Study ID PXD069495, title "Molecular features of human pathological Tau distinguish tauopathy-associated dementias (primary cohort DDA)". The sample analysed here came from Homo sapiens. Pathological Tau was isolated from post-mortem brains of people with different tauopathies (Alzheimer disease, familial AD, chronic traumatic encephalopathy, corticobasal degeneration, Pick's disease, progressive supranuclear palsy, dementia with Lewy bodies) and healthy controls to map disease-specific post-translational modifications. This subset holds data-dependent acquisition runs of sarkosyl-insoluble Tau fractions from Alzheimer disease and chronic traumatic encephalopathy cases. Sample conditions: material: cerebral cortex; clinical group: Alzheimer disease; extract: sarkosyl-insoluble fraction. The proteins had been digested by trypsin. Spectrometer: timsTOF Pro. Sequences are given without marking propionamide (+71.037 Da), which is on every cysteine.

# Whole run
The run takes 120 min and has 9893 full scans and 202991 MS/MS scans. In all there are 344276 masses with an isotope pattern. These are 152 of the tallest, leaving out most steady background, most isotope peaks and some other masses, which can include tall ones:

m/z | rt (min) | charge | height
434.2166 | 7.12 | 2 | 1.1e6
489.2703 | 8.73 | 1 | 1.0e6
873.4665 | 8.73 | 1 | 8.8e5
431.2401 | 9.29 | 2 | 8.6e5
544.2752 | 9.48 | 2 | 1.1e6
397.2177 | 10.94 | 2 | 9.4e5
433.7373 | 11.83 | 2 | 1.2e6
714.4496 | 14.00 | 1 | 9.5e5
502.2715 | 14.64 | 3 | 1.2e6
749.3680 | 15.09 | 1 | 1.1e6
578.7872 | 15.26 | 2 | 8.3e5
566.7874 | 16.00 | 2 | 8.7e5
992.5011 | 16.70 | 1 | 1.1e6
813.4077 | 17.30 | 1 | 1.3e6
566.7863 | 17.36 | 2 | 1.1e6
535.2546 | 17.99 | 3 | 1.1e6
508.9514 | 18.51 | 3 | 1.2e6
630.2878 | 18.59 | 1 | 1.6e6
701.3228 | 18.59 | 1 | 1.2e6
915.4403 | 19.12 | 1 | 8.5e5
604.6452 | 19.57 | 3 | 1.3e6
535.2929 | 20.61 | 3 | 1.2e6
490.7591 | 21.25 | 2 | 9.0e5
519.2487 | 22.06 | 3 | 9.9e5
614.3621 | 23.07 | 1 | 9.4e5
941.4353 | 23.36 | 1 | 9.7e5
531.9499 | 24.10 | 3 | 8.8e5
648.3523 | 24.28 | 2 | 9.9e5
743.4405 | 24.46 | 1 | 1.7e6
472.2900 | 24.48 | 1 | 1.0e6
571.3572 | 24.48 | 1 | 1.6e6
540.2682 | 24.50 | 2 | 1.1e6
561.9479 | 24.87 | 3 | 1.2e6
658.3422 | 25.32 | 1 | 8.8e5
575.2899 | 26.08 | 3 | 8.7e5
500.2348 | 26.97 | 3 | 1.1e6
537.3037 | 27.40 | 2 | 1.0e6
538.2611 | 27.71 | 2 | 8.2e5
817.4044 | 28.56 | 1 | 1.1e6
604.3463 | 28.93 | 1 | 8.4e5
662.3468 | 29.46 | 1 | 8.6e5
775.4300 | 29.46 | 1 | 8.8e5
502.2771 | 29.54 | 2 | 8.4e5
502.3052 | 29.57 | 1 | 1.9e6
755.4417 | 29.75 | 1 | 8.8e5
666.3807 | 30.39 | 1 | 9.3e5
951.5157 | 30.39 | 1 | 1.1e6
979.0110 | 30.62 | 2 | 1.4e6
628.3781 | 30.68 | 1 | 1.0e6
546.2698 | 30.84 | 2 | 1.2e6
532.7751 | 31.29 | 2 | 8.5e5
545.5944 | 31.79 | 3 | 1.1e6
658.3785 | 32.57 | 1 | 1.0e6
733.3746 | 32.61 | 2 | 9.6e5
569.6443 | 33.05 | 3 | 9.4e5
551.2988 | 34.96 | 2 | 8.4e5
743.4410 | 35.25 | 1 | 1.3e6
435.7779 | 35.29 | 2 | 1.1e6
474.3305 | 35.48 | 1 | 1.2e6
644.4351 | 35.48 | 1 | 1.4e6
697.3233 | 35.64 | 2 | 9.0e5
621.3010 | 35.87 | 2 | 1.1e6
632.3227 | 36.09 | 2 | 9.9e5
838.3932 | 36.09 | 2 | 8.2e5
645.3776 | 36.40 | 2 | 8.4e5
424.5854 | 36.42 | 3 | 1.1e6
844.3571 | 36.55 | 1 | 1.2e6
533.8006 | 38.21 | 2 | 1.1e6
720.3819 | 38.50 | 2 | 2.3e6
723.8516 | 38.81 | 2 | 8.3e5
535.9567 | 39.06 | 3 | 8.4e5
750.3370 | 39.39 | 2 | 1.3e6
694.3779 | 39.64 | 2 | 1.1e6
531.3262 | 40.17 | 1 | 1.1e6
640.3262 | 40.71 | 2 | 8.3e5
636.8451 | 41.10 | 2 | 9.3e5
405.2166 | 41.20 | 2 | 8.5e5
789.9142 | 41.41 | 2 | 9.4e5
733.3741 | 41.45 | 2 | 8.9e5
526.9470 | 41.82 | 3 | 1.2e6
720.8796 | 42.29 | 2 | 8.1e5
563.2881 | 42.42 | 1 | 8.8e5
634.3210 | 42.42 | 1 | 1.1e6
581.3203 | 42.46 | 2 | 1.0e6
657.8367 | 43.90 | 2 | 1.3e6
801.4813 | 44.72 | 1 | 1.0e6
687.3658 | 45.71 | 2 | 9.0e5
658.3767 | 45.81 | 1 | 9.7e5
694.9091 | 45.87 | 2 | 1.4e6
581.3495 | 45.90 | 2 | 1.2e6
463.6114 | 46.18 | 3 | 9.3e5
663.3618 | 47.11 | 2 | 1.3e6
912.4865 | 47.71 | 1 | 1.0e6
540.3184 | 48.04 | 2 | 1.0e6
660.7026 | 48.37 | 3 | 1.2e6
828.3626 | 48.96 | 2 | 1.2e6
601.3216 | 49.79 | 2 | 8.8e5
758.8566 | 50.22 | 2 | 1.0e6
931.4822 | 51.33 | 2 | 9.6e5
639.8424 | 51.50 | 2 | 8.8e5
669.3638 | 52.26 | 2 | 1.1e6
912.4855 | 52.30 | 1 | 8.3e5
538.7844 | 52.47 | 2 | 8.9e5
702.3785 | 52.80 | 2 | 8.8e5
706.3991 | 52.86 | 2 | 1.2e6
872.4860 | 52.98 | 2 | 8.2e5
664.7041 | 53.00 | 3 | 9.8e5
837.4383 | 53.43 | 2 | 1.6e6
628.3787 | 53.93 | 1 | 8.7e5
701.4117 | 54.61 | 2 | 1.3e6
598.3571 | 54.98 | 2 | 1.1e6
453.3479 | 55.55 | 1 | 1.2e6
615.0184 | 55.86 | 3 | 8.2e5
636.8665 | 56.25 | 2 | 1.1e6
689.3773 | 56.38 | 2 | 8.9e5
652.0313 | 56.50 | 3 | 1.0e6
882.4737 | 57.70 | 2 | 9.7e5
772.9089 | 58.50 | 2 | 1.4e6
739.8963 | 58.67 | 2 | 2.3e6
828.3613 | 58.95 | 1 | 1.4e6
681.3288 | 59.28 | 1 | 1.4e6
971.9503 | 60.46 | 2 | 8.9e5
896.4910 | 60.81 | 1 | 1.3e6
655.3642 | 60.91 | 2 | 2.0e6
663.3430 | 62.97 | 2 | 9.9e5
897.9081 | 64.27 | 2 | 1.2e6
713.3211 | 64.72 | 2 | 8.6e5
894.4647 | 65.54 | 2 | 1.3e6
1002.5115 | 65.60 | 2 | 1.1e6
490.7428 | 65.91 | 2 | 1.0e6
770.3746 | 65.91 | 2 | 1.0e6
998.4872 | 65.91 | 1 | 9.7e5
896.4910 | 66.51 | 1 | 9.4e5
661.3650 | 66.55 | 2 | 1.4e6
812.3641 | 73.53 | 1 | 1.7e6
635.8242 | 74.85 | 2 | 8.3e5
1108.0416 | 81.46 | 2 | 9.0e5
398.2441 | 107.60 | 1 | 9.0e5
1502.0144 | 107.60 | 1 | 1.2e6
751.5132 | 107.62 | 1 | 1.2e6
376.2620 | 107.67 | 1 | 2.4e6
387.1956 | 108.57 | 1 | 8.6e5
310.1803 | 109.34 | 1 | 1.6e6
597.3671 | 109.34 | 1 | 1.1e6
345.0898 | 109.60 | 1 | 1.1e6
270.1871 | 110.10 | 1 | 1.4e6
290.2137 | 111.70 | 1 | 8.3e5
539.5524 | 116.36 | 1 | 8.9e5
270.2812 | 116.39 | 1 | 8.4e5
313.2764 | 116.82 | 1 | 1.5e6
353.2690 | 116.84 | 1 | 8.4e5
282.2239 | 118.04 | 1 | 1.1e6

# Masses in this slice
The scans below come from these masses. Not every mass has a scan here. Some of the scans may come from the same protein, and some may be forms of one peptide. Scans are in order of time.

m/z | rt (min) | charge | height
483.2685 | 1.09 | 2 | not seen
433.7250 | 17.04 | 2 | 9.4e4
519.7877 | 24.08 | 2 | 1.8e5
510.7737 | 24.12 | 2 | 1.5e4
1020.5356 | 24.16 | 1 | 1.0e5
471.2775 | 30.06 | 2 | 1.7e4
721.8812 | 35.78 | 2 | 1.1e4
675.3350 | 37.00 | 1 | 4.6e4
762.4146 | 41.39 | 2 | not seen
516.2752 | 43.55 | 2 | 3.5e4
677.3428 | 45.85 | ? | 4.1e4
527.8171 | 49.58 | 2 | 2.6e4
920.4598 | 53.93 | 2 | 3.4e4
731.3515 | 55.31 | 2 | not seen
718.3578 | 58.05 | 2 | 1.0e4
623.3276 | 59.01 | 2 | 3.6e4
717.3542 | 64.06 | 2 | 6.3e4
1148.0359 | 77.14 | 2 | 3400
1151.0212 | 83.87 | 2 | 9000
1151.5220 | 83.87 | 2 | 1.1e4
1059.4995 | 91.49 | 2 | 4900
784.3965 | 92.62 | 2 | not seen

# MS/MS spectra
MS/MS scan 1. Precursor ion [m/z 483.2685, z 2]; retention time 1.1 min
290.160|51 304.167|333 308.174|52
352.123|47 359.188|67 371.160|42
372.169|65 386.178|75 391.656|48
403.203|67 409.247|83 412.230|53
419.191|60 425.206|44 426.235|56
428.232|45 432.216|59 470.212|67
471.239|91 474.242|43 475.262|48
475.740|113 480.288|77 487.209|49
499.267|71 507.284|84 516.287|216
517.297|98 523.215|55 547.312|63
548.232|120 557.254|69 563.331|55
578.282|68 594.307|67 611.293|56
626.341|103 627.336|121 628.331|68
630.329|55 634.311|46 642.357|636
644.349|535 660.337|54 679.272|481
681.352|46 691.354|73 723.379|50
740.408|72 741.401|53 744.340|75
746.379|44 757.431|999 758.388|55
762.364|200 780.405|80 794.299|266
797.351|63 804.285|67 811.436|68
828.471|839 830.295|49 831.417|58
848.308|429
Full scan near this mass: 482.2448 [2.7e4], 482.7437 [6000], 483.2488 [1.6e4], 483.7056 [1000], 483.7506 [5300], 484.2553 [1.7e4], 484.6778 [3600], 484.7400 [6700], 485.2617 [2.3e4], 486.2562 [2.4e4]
Likeliest peptide: HALQLNNR (almost certain)
Protein: Complement C4-B (C4B, P0C0L5) (or a close relative)
Ions assigned: 403.203 (y3), 516.287 (y4), 644.349 (y5), 757.431 (y6), 828.471 (y7), 563.331 (b5), 386.178 (y3-NH3), 499.267 (y4-NH3), 740.408 (y6-NH3), 811.436 (y7-NH3), 660.337 (b6-NH3)

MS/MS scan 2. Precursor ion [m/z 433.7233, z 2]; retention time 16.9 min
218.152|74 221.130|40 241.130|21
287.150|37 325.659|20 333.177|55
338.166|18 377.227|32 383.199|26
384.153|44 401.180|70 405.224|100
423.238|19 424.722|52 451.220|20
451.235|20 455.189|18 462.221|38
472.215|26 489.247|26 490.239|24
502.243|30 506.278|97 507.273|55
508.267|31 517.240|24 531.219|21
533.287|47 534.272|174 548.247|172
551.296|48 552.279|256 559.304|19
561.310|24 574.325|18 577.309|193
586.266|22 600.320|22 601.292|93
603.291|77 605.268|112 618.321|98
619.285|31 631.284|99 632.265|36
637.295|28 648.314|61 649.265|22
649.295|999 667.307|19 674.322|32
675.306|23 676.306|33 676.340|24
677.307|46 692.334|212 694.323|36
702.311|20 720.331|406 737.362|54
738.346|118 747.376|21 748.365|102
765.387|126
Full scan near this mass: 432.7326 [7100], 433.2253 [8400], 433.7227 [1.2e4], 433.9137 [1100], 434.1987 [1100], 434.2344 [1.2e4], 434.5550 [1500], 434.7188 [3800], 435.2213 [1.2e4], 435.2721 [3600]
Likeliest peptide: RFTEDAK (highly likely)
Protein: Alpha-1-antichymotrypsin (SERPINA3, P01011)
Ions assigned: 218.152 (y2), 333.177 (y3), 462.221 (y4), 405.224 (b3), 534.272 (b4), 649.295 (b5), 720.331 (b6), 692.334 (y6-H2O), 287.150 (b2-NH3), 517.240 (b4-NH3), 631.284 (b5-H2O), 632.265 (b5-NH3), 377.227 (a3), 424.722 (p-H2O++)

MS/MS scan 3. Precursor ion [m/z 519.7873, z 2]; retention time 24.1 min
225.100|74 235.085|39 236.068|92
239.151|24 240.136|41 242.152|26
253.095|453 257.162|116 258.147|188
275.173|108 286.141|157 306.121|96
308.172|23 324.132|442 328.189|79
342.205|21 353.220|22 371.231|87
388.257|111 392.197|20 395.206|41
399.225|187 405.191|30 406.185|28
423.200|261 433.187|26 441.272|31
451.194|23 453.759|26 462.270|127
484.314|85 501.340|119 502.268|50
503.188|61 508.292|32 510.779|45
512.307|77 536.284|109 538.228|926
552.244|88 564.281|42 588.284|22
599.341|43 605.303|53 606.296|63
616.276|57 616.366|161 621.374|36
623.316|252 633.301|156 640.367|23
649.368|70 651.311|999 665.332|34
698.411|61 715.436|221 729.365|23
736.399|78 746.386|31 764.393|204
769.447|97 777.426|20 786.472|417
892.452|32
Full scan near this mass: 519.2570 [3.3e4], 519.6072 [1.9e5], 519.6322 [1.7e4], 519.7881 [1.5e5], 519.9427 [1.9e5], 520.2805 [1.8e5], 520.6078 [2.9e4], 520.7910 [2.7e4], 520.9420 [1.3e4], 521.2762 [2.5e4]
Likeliest peptide: DHAVDLIQK (almost certain)
Protein: Complement C4-B (C4B, P0C0L5) (or a close relative)
Ions assigned: 275.173 (y2), 388.257 (y3), 501.340 (y4), 616.366 (y5), 715.436 (y6), 786.472 (y7), 462.270 (y8++), 253.095 (b2), 324.132 (b3), 423.200 (b4), 538.228 (b5), 651.311 (b6), 764.393 (b7), 892.452 (b8), 257.162 (y2-H2O), 258.147 (y2-NH3), 371.231 (y3-NH3), 484.314 (y4-NH3), 599.341 (y5-NH3), 698.411 (y6-NH3), 769.447 (y7-NH3), 453.759 (y8-NH3++), 235.085 (b2-H2O), 306.121 (b3-H2O), 405.191 (b4-H2O), 633.301 (b6-H2O), 746.386 (b7-H2O), 225.100 (a2), 395.206 (a4), 623.316 (a6), 736.399 (a7), 510.779 (p-H2O++), 242.152 (int. IQ), 286.141 (int. AVD), 308.172 (int. HAV), 328.189 (int. VDL), 342.205 (int. DLI), 399.225 (int. AVDL), 441.272 (int. VDLI)

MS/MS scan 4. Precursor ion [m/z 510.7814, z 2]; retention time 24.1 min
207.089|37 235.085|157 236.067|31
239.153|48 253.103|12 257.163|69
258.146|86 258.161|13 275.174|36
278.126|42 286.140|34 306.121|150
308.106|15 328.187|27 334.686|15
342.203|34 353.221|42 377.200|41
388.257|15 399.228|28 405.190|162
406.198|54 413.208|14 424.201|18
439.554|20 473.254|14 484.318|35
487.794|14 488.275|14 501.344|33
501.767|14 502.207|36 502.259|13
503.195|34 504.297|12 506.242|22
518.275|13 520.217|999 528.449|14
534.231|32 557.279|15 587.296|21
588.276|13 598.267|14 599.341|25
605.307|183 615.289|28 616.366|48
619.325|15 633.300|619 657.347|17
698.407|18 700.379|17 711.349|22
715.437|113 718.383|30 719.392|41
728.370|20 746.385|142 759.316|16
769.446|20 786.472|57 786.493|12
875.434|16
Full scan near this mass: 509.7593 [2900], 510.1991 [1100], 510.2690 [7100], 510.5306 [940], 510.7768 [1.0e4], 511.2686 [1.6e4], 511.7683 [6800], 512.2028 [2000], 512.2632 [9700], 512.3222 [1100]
Against scan 3, the neutral mass is about 18.01 Da lighter. Recurring here: that scan's y2, y3, y4, y5, y6 and y7. Moved by the same mass: scan 3's b2 to 235.085, b3 to 306.121, b4 to 405.190, b5 to 520.217, b6 to 633.300.
Likeliest peptide: D[Dehydrated]HAVDLIQK (highly likely)
Protein: Complement C4-B (C4B, P0C0L5) (or a close relative)
Ions assigned: 275.174 (y2), 388.257 (y3), 501.344 (y4), 616.366 (y5), 715.437 (y6), 786.472 (y7), 235.085 (b2), 306.121 (b3), 405.190 (b4), 520.217 (b5), 633.300 (b6), 746.385 (b7), 257.163 (y2-H2O), 258.146 (y2-NH3), 484.318 (y4-NH3), 599.341 (y5-NH3), 698.407 (y6-NH3), 769.446 (y7-NH3), 502.207 (b5-H2O), 615.289 (b6-H2O), 728.370 (b7-H2O), 207.089 (a2), 278.126 (a3), 605.307 (a6), 286.140 (int. AVD), 328.187 (int. VDL), 342.203 (int. DLI), 399.228 (int. AVDL)

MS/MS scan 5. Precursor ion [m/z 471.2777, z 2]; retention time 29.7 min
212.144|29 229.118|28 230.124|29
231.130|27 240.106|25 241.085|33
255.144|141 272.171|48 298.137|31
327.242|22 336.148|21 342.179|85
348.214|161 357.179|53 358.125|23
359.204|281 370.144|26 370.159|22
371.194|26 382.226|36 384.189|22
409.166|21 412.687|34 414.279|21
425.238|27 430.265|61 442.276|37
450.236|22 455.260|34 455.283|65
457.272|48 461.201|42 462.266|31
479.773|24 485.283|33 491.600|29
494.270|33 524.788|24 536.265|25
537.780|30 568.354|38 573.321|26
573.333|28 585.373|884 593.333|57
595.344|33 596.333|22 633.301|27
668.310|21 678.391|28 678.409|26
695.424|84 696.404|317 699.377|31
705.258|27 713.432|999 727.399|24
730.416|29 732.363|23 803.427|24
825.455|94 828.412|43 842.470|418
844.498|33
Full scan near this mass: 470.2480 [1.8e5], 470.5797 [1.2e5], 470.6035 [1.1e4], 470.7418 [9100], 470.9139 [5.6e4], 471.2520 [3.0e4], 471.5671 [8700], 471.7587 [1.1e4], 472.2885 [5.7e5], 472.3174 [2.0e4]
Likeliest peptide: VEQLLSPR (almost certain)
Protein: Isoform 2 of Septin-5 (SEPTIN5, Q99719-2)
Ions assigned: 272.171 (y2), 359.204 (y3), 585.373 (y5), 713.432 (y6), 842.470 (y7), 229.118 (b2), 357.179 (b3), 255.144 (y2-NH3), 342.179 (y3-NH3), 455.260 (y4-NH3), 568.354 (y5-NH3), 695.424 (y6-H2O), 696.404 (y6-NH3), 348.214 (y6-H2O++), 825.455 (y7-NH3), 462.266 (p-H2O++), 371.194 (int. EQL)

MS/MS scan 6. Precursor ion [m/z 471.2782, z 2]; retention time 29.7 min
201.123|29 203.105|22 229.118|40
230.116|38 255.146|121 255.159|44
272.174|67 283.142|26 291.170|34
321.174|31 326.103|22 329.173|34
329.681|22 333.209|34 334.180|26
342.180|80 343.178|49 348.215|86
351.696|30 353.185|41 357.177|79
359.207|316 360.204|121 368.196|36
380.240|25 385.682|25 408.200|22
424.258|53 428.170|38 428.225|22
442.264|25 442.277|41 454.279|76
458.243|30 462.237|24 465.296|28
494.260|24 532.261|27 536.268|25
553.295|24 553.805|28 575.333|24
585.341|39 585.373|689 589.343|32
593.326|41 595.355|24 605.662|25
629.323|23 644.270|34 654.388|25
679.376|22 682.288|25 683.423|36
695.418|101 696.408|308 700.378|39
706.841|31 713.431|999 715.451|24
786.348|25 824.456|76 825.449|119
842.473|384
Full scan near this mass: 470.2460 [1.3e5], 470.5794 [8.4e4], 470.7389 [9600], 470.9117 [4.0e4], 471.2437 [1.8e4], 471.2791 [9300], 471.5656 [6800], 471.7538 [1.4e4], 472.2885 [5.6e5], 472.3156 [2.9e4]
Same precursor as scan 5 and at about the same time. Recurring here: scan 5's b2, b3, y2, y3, y5, y6 and y7.
Likeliest peptide: VEQLLSPR (almost certain)
Protein: Isoform 2 of Septin-5 (SEPTIN5, Q99719-2)
Ions assigned: 272.174 (y2), 359.207 (y3), 585.373 (y5), 713.431 (y6), 842.473 (y7), 229.118 (b2), 357.177 (b3), 255.146 (y2-NH3), 342.180 (y3-NH3), 454.279 (y4-H2O), 695.418 (y6-H2O), 696.408 (y6-NH3), 348.215 (y6-H2O++), 824.456 (y7-H2O), 825.449 (y7-NH3), 201.123 (a2), 442.264 (int. QLLS)

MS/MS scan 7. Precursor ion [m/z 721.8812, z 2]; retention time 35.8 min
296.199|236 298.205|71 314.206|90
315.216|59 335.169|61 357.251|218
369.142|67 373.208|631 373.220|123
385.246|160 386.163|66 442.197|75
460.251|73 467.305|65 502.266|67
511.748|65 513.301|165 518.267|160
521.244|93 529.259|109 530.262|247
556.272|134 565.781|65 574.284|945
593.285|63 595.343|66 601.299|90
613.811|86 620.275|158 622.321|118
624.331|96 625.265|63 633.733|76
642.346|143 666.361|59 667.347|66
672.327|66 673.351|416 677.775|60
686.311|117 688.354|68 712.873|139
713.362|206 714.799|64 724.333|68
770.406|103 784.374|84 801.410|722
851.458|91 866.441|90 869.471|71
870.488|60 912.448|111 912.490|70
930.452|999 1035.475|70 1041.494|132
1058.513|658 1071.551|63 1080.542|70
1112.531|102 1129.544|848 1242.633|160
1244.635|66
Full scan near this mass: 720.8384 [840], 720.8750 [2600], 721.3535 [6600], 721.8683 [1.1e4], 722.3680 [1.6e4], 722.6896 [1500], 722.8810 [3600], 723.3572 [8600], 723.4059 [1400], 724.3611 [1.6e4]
Likeliest peptide: LSLAQEQVGGSPEK (almost certain)
Protein: Complement C4-B (C4B, P0C0L5) (or a close relative)
Ions assigned: 373.208 (y3), 574.284 (y6), 673.351 (y7), 801.410 (y8), 930.452 (y9), 1058.513 (y10), 1129.544 (y11), 1242.633 (y12), 314.206 (b3), 385.246 (b4), 513.301 (b5), 642.346 (b6), 770.406 (b7), 869.471 (b8), 556.272 (y6-H2O), 784.374 (y8-NH3), 912.448 (y9-H2O), 1041.494 (y10-NH3), 521.244 (y10-NH3++), 1112.531 (y11-NH3), 296.199 (b3-H2O), 624.331 (b6-H2O), 851.458 (b8-H2O), 357.251 (a4), 712.873 (p-H2O++), 713.362 (p-NH3++)

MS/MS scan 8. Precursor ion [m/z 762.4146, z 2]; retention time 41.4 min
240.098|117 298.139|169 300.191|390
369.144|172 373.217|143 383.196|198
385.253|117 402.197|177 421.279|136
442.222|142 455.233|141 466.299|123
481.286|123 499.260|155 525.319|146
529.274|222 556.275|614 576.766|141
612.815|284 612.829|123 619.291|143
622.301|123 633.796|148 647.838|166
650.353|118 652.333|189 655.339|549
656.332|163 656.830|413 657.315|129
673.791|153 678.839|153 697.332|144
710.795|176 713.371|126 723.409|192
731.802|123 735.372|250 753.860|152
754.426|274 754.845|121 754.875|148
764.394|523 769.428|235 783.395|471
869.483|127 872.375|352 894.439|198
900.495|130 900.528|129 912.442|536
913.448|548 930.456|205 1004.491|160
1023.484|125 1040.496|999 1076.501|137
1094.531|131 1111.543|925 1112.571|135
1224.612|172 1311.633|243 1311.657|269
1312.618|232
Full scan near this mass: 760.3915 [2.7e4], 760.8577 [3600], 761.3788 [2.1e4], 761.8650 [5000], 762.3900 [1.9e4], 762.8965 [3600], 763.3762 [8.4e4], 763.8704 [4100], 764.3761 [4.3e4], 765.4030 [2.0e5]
Likeliest peptide: VLSLAQEQVGGS[Dehydrated]PEK (about even); else VLSLAQEQVGGSPE[Dehydrated]K (less likely)
The fragments leave the site open.
Protein: Complement C4-B (C4B, P0C0L5) (or a close relative)
Ions assigned (best match): 442.222 (y4), 499.260 (y5), 556.275 (y6), 655.339 (y7), 783.395 (y8), 912.442 (y9), 1040.496 (y10), 1111.543 (y11), 1224.612 (y12), 612.815 (y12++), 1311.657 (y13), 656.332 (y13++), 300.191 (b3), 869.483 (b8), 383.196 (y8-H2O++), 894.439 (y9-H2O), 1023.484 (y10-NH3), 1094.531 (y11-NH3), 466.299 (b5-H2O), 723.409 (b7-H2O), 913.448 (y9 iso1)

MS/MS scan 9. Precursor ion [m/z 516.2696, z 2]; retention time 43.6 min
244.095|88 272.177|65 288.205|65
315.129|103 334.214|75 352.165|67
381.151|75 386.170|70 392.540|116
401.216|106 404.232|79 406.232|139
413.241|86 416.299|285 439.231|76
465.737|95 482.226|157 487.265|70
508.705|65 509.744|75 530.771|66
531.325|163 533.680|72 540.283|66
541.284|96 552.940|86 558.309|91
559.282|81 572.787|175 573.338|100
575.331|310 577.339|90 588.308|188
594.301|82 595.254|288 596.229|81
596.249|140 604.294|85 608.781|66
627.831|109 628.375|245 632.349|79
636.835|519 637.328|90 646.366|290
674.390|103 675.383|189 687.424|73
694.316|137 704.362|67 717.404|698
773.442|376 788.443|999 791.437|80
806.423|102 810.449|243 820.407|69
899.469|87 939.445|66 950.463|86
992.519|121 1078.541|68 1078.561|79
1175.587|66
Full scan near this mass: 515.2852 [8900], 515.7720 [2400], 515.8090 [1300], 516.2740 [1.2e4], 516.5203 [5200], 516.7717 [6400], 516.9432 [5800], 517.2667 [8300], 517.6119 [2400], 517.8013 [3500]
Likeliest peptide: DQAAAWLTR (almost certain)
Protein: Complement C4-B (C4B, P0C0L5)
Ions assigned: 575.331 (y4), 646.366 (y5), 717.404 (y6), 788.443 (y7), 244.095 (b2), 315.129 (b3), 386.170 (b4), 558.309 (y4-NH3), 899.469 (y8-NH3), 401.216 (int. WLT)

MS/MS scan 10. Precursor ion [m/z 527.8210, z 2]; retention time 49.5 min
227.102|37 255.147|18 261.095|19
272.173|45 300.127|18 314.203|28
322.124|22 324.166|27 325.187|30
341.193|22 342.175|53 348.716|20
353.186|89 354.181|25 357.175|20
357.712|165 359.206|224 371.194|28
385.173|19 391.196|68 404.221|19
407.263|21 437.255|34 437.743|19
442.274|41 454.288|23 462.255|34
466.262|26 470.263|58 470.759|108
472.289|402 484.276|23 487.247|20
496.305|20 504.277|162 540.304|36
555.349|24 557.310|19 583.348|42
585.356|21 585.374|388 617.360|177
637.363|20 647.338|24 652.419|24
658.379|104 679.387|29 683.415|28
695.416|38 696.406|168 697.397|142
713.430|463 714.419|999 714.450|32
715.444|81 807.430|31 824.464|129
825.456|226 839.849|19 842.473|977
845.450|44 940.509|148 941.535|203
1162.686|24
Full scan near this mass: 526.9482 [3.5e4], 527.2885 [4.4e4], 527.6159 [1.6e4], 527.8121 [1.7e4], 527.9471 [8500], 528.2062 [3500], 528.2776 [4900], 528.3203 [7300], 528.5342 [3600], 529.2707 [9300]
Compared with scan 6, this peptide measures about 113.09 Da heavier. Recurring here: scan 6's y2, y3, y5, y6 and y7. Moved by the same mass: that scan's b3 to 470.263 (b4 here).
Likeliest peptide: LVEQLLSPR (almost certain)
Protein: Isoform 2 of Septin-5 (SEPTIN5, Q99719-2)
Ions assigned: 272.173 (y2), 359.206 (y3), 472.289 (y4), 585.374 (y5), 713.430 (y6), 842.473 (y7), 941.535 (y8), 470.263 (b4), 583.348 (b5), 255.147 (y2-NH3), 341.193 (y3-H2O), 342.175 (y3-NH3), 695.416 (y6-H2O), 696.406 (y6-NH3), 824.464 (y7-H2O), 825.456 (y7-NH3), 314.203 (a3), 555.349 (a5), 357.175 (int. VEQ), 371.194 (int. EQL), 484.276 (int. EQLL)

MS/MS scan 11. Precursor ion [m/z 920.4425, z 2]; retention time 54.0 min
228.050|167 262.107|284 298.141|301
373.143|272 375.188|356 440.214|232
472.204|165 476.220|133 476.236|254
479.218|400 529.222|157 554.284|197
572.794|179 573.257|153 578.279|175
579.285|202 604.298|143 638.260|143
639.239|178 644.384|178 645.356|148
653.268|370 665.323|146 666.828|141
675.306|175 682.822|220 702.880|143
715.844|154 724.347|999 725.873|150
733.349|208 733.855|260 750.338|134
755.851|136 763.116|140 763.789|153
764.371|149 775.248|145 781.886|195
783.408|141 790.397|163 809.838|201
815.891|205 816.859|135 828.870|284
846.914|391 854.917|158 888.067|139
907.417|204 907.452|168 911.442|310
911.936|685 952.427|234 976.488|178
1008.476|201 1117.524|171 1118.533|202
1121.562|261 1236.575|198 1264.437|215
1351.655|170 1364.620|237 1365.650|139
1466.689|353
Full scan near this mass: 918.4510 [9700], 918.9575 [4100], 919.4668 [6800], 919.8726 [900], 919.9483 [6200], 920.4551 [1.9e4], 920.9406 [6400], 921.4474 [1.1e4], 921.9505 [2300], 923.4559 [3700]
Likeliest peptide: EENVGLHQTLDQTLNE (almost certain)
Protein: Tropomyosin alpha-4 chain (TPM4, P67936)
Ions assigned: 262.107 (y2), 375.188 (y3), 476.236 (y4), 604.298 (y5), 472.204 (b4), 529.222 (b5), 907.417 (b8), 1008.476 (b9), 1121.562 (b10), 1236.575 (b11), 1364.620 (b12), 682.822 (b12++), 733.349 (b13++), 846.914 (b15++), 1351.655 (y12-NH3), 725.873 (y13-NH3++), 724.347 (b13-H2O++), 911.442 (p-H2O++), 911.936 (p-NH3++), 733.855 (b13++ iso1)

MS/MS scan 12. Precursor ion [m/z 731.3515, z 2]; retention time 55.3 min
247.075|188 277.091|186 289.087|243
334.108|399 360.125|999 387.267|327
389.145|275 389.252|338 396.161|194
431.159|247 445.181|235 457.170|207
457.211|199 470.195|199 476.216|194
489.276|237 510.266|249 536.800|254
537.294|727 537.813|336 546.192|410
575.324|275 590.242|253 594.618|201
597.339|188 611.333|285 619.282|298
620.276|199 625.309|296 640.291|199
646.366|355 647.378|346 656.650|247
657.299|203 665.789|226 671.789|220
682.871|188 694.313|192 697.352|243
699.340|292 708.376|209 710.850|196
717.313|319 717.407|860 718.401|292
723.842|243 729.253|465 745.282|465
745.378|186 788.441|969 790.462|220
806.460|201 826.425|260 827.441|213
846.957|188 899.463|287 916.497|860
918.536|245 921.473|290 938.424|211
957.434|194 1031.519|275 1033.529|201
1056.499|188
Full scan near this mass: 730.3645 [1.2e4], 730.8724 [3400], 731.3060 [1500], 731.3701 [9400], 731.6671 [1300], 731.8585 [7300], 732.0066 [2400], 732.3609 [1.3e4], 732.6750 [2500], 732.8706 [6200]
Relative to scan 9, this peptide measures about 430.16 Da heavier. Recurring here: that scan's y4, y5, y6 and y7. Moved by the same mass: that scan's b3 to 745.282 (b7 here).
Likeliest peptide: [Formyl]-AEMADQAAAWLTR (highly likely)
Protein: Complement C4-B (C4B, P0C0L5)
Ions assigned: 389.252 (y3), 575.324 (y4), 646.366 (y5), 717.407 (y6), 788.441 (y7), 916.497 (y8), 1031.519 (y9), 360.125 (b3), 431.159 (b4), 546.192 (b5), 745.282 (b7), 899.463 (y8-NH3)

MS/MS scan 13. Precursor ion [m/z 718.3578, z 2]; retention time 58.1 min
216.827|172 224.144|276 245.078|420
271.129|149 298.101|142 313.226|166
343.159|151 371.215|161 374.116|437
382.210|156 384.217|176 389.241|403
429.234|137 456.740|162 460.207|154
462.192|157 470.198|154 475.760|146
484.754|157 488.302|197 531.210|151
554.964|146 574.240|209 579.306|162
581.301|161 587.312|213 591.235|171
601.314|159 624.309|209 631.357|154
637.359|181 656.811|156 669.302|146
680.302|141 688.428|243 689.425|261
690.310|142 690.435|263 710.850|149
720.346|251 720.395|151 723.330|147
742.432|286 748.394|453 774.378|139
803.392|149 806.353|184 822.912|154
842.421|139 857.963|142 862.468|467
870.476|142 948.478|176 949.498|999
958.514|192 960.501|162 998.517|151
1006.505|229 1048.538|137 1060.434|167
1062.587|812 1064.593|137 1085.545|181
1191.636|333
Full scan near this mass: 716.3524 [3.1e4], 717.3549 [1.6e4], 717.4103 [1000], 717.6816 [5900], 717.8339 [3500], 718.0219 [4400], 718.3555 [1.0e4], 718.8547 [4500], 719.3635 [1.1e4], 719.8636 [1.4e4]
Likeliest peptide: DEELSCTVVELK (almost certain)
Protein: Alpha-1-antichymotrypsin (SERPINA3, P01011)
Ions assigned: 389.241 (y3), 488.302 (y4), 688.428 (y6), 862.468 (y7), 949.498 (y8), 1062.587 (y9), 1191.636 (y10), 245.078 (b2), 374.116 (b3), 574.240 (b5), 587.312 (y10-H2O++), 429.234 (int. TVVE)

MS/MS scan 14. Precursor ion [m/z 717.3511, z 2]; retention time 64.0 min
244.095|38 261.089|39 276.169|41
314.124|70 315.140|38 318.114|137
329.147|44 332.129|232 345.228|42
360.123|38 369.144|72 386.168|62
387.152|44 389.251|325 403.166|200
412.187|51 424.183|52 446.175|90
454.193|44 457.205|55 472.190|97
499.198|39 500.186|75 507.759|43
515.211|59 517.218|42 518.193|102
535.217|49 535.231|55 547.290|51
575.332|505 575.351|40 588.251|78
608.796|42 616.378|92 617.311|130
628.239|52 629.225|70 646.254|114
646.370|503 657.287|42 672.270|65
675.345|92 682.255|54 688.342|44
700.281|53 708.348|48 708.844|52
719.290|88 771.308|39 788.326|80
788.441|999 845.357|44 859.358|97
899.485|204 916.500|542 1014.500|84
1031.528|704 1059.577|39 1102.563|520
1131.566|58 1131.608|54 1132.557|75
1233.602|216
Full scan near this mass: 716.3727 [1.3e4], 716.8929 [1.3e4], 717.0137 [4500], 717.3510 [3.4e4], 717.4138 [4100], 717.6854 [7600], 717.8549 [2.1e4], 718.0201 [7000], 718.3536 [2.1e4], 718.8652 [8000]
Relative to scan 12, the neutral mass is about 28.00 Da lighter. Shared peaks include that scan's y3, y4, y5, y7, y8 and y9. Shifted by that mass: scan 12's b3 to 332.129, b4 to 403.166, b5 to 518.193.
Likeliest peptide: AEMADQAAAWLTR (almost certain)
Protein: Complement C4-B (C4B, P0C0L5)
Ions assigned: 276.169 (y2), 389.251 (y3), 575.332 (y4), 646.370 (y5), 788.441 (y7), 916.500 (y8), 1031.528 (y9), 1102.563 (y10), 1233.602 (y11), 617.311 (y11++), 332.129 (b3), 403.166 (b4), 518.193 (b5), 646.254 (b6), 788.326 (b8), 859.358 (b9), 899.485 (y8-NH3), 1014.500 (y9-NH3), 507.759 (y9-NH3++), 608.796 (y11-NH3++), 500.186 (b5-H2O), 628.239 (b6-H2O), 629.225 (b6-NH3), 771.308 (b8-NH3), 708.348 (p-H2O++), 708.844 (p-NH3++), 244.095 (int. DQ), 261.089 (int. EM), 318.114 (int. MAD), 386.168 (int. ADQA), 446.175 (int. MADQ)

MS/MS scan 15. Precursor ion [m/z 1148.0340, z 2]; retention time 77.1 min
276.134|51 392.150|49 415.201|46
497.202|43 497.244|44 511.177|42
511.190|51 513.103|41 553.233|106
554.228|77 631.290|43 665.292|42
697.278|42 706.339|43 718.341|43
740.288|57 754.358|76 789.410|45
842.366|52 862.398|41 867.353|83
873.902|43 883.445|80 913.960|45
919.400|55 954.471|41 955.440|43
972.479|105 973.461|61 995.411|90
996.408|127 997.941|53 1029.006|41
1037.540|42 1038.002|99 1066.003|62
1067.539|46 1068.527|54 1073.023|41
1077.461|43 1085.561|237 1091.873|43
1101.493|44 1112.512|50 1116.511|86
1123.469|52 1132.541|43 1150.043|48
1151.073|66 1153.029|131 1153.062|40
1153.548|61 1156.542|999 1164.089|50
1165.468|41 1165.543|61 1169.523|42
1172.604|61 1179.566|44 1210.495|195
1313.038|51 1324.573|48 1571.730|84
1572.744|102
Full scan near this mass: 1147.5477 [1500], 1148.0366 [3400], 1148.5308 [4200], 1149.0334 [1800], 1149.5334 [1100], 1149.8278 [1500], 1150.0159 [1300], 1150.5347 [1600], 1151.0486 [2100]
Likeliest peptide: LQETSNWLLSQQQADGSFQD (highly likely)
Protein: Complement C4-B (C4B, P0C0L5) (or a close relative)
Ions assigned: 553.233 (y5), 867.353 (y8), 995.411 (y9), 1123.469 (y10), 1210.495 (y11), 972.479 (b8), 1085.561 (b9), 1172.604 (b10), 392.150 (y3-NH3), 842.366 (b7-NH3), 954.471 (b8-H2O), 955.440 (b8-NH3), 1067.539 (b9-H2O), 1068.527 (b9-NH3)

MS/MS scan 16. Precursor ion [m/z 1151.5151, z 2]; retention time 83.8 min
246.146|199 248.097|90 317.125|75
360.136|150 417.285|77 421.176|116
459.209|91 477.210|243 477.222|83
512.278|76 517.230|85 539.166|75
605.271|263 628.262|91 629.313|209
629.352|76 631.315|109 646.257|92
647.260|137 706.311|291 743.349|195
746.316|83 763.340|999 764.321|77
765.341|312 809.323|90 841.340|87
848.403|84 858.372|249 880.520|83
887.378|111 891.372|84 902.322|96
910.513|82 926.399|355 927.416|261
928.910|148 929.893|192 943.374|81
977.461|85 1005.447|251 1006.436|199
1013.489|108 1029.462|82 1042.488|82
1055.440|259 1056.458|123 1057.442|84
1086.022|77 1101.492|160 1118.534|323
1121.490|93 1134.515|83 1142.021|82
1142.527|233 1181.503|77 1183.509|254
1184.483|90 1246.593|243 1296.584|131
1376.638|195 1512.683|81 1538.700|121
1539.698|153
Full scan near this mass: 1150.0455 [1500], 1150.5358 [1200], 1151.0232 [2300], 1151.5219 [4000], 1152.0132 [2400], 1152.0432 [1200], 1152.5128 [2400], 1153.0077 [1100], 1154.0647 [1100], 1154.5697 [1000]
Likeliest peptide: AACAQLNDFLQEYGTQGCQV isolated at M+1 (highly likely)
Protein: Complement C4-B (C4B, P0C0L5) (or a close relative)
Ions assigned: 246.146 (y2), 477.210 (y4), 605.271 (y5), 706.311 (y6), 763.340 (y7), 926.399 (y8), 1055.440 (y9), 1183.509 (y10), 1296.584 (y11), 317.125 (b3), 629.313 (b6), 743.349 (b7), 858.372 (b8), 1005.447 (b9), 1118.534 (b10), 1246.593 (b11), 1538.700 (b13), 746.316 (y7-NH3), 841.340 (b8-NH3), 1101.492 (b10-NH3), 1142.021 (p-H2O++), 360.136 (int. QGC), 1142.527 (p-H2O++ iso1), 1539.698 (b13 iso1)

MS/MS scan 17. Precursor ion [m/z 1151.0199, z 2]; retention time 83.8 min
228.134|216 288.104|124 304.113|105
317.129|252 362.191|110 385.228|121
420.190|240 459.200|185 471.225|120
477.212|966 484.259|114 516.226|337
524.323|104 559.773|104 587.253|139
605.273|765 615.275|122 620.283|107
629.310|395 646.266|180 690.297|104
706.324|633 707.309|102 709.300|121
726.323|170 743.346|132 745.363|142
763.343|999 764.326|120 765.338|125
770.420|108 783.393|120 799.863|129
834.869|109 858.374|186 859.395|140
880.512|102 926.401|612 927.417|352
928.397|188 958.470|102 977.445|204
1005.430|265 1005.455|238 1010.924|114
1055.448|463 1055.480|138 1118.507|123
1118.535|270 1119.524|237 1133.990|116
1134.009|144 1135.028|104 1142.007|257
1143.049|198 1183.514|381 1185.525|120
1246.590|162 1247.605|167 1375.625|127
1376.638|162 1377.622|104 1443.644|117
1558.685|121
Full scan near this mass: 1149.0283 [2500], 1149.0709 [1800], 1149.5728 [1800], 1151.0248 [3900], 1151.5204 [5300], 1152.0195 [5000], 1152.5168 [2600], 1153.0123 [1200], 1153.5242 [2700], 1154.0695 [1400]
Likeliest peptide: AACAQLNDFLQEYGTQGCQV (almost certain)
Protein: Complement C4-B (C4B, P0C0L5) (or a close relative)
Ions assigned: 420.190 (y3), 477.212 (y4), 605.273 (y5), 706.324 (y6), 763.343 (y7), 926.401 (y8), 1055.448 (y9), 1183.514 (y10), 1443.644 (y12), 1558.685 (y13), 317.129 (b3), 516.226 (b5), 629.310 (b6), 743.346 (b7), 858.374 (b8), 1005.455 (b9), 1118.535 (b10), 1246.590 (b11), 1375.625 (b12), 228.134 (y2-H2O), 459.200 (y4-H2O), 726.323 (b7-NH3), 1142.007 (p-H2O++), 1376.638 (b12 iso1)

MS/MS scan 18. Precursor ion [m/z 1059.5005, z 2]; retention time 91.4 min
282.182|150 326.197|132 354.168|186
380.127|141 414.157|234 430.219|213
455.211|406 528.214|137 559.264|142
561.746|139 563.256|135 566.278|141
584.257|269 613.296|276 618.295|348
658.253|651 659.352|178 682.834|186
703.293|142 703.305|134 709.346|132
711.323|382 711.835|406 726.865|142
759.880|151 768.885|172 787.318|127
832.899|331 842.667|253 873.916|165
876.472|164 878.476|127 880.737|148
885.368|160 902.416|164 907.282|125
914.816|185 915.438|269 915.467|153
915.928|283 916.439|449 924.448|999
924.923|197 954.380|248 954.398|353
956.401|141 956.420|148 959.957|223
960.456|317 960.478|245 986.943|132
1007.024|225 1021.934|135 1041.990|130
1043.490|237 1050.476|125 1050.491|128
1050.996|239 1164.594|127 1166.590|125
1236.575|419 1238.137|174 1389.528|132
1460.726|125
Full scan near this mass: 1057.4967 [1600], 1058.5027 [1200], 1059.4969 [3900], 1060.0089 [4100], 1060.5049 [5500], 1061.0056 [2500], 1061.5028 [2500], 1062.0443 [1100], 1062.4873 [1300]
Likeliest peptide: NPSDPM[Oxidation]PQAPALWIETTAY (more likely than not); else NPSDP[Oxidation]MPQAPALWIETTAY (less likely)
The fragments leave the site open.
Protein: Complement C4-B (C4B, P0C0L5) (or a close relative)
Ions assigned (best match): 354.168 (y3), 455.211 (y4), 584.257 (y5), 1164.594 (y10), 1460.726 (y13), 414.157 (b4), 658.253 (b6), 954.398 (b9), 1050.491 (p-H2O++), 1050.996 (p-NH3++)

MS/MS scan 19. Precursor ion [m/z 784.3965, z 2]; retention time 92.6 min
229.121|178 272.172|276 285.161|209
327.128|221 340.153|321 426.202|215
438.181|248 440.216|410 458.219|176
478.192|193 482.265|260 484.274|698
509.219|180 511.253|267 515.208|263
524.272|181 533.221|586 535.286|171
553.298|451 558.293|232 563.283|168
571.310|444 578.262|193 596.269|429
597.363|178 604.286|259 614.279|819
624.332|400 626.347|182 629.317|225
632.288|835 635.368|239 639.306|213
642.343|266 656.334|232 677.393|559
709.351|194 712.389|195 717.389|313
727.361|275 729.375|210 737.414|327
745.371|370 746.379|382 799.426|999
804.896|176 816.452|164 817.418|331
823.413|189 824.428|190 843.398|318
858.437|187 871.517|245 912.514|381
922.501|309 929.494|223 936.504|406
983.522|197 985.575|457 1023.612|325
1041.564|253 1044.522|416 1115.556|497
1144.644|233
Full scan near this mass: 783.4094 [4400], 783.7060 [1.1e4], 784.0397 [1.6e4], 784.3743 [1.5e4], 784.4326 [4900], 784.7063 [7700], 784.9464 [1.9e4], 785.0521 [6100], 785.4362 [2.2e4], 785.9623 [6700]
Likeliest peptide: STQDTVIALDALSAY (almost certain)
Protein: Complement C4-B (C4B, P0C0L5) (or a close relative)
Ions assigned: 340.153 (y3), 524.272 (y5), 823.413 (y8), 936.504 (y9), 533.221 (b5), 632.288 (b6), 745.371 (b7), 929.494 (b9), 1044.522 (b10), 1115.556 (b11), 515.208 (b5-H2O), 614.279 (b6-H2O), 727.361 (b7-H2O)

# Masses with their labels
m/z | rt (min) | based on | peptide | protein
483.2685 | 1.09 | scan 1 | HALQLNNR | C4B (or a close relative)
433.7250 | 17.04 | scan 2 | RFTEDAK | SERPINA3
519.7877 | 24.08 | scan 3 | DHAVDLIQK | C4B (or a close relative)
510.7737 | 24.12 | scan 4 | D[Dehydrated]HAVDLIQK | C4B (or a close relative)
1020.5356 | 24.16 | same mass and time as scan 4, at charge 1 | D[Dehydrated]HAVDLIQK | C4B (or a close relative)
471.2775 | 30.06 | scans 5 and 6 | VEQLLSPR | SEPTIN5
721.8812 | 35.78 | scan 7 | LSLAQEQVGGSPEK | C4B (or a close relative)
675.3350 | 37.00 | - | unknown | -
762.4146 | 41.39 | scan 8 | VLSLAQEQVGGS[Dehydrated]PEK (site uncertain) | C4B (or a close relative)
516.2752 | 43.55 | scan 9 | DQAAAWLTR | C4B
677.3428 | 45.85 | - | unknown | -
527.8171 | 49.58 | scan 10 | LVEQLLSPR | SEPTIN5
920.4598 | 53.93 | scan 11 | EENVGLHQTLDQTLNE | TPM4
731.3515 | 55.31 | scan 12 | [Formyl]-AEMADQAAAWLTR | C4B
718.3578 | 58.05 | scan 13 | DEELSCTVVELK | SERPINA3
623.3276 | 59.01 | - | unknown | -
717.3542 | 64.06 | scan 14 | AEMADQAAAWLTR | C4B
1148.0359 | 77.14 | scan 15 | LQETSNWLLSQQQADGSFQD | C4B (or a close relative)
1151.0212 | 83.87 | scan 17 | AACAQLNDFLQEYGTQGCQV | C4B (or a close relative)
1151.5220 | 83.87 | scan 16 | AACAQLNDFLQEYGTQGCQV isolated at M+1 | C4B (or a close relative)
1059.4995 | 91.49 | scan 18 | NPSDPM[Oxidation]PQAPALWIETTAY (site uncertain) | C4B (or a close relative)
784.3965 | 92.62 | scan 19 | STQDTVIALDALSAY | C4B (or a close relative)

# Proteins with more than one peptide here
- Scans 1, 3, 4, 7, 8, 9, 12, 14, 15, 16, 17, 18 and 19: 10 peptides of Complement C4-B (C4B, P0C0L5). These scans cover residues 1043-1051, 1085-1119, 1249-1267, 1279-1291, 1301-1315, 1342-1349 and 1725-1744 of its 1744 residues. 8 of the peptides could also come from a close relative.
- Scans 2 and 13: 2 peptides of Alpha-1-antichymotrypsin (SERPINA3, P01011). These scans cover residues 152-158 and 256-267 of its 423 residues.
- Scans 5, 6 and 10: 2 peptides of Isoform 2 of Septin-5 (SEPTIN5, Q99719-2). These scans cover residues 11-19 of its 346 residues.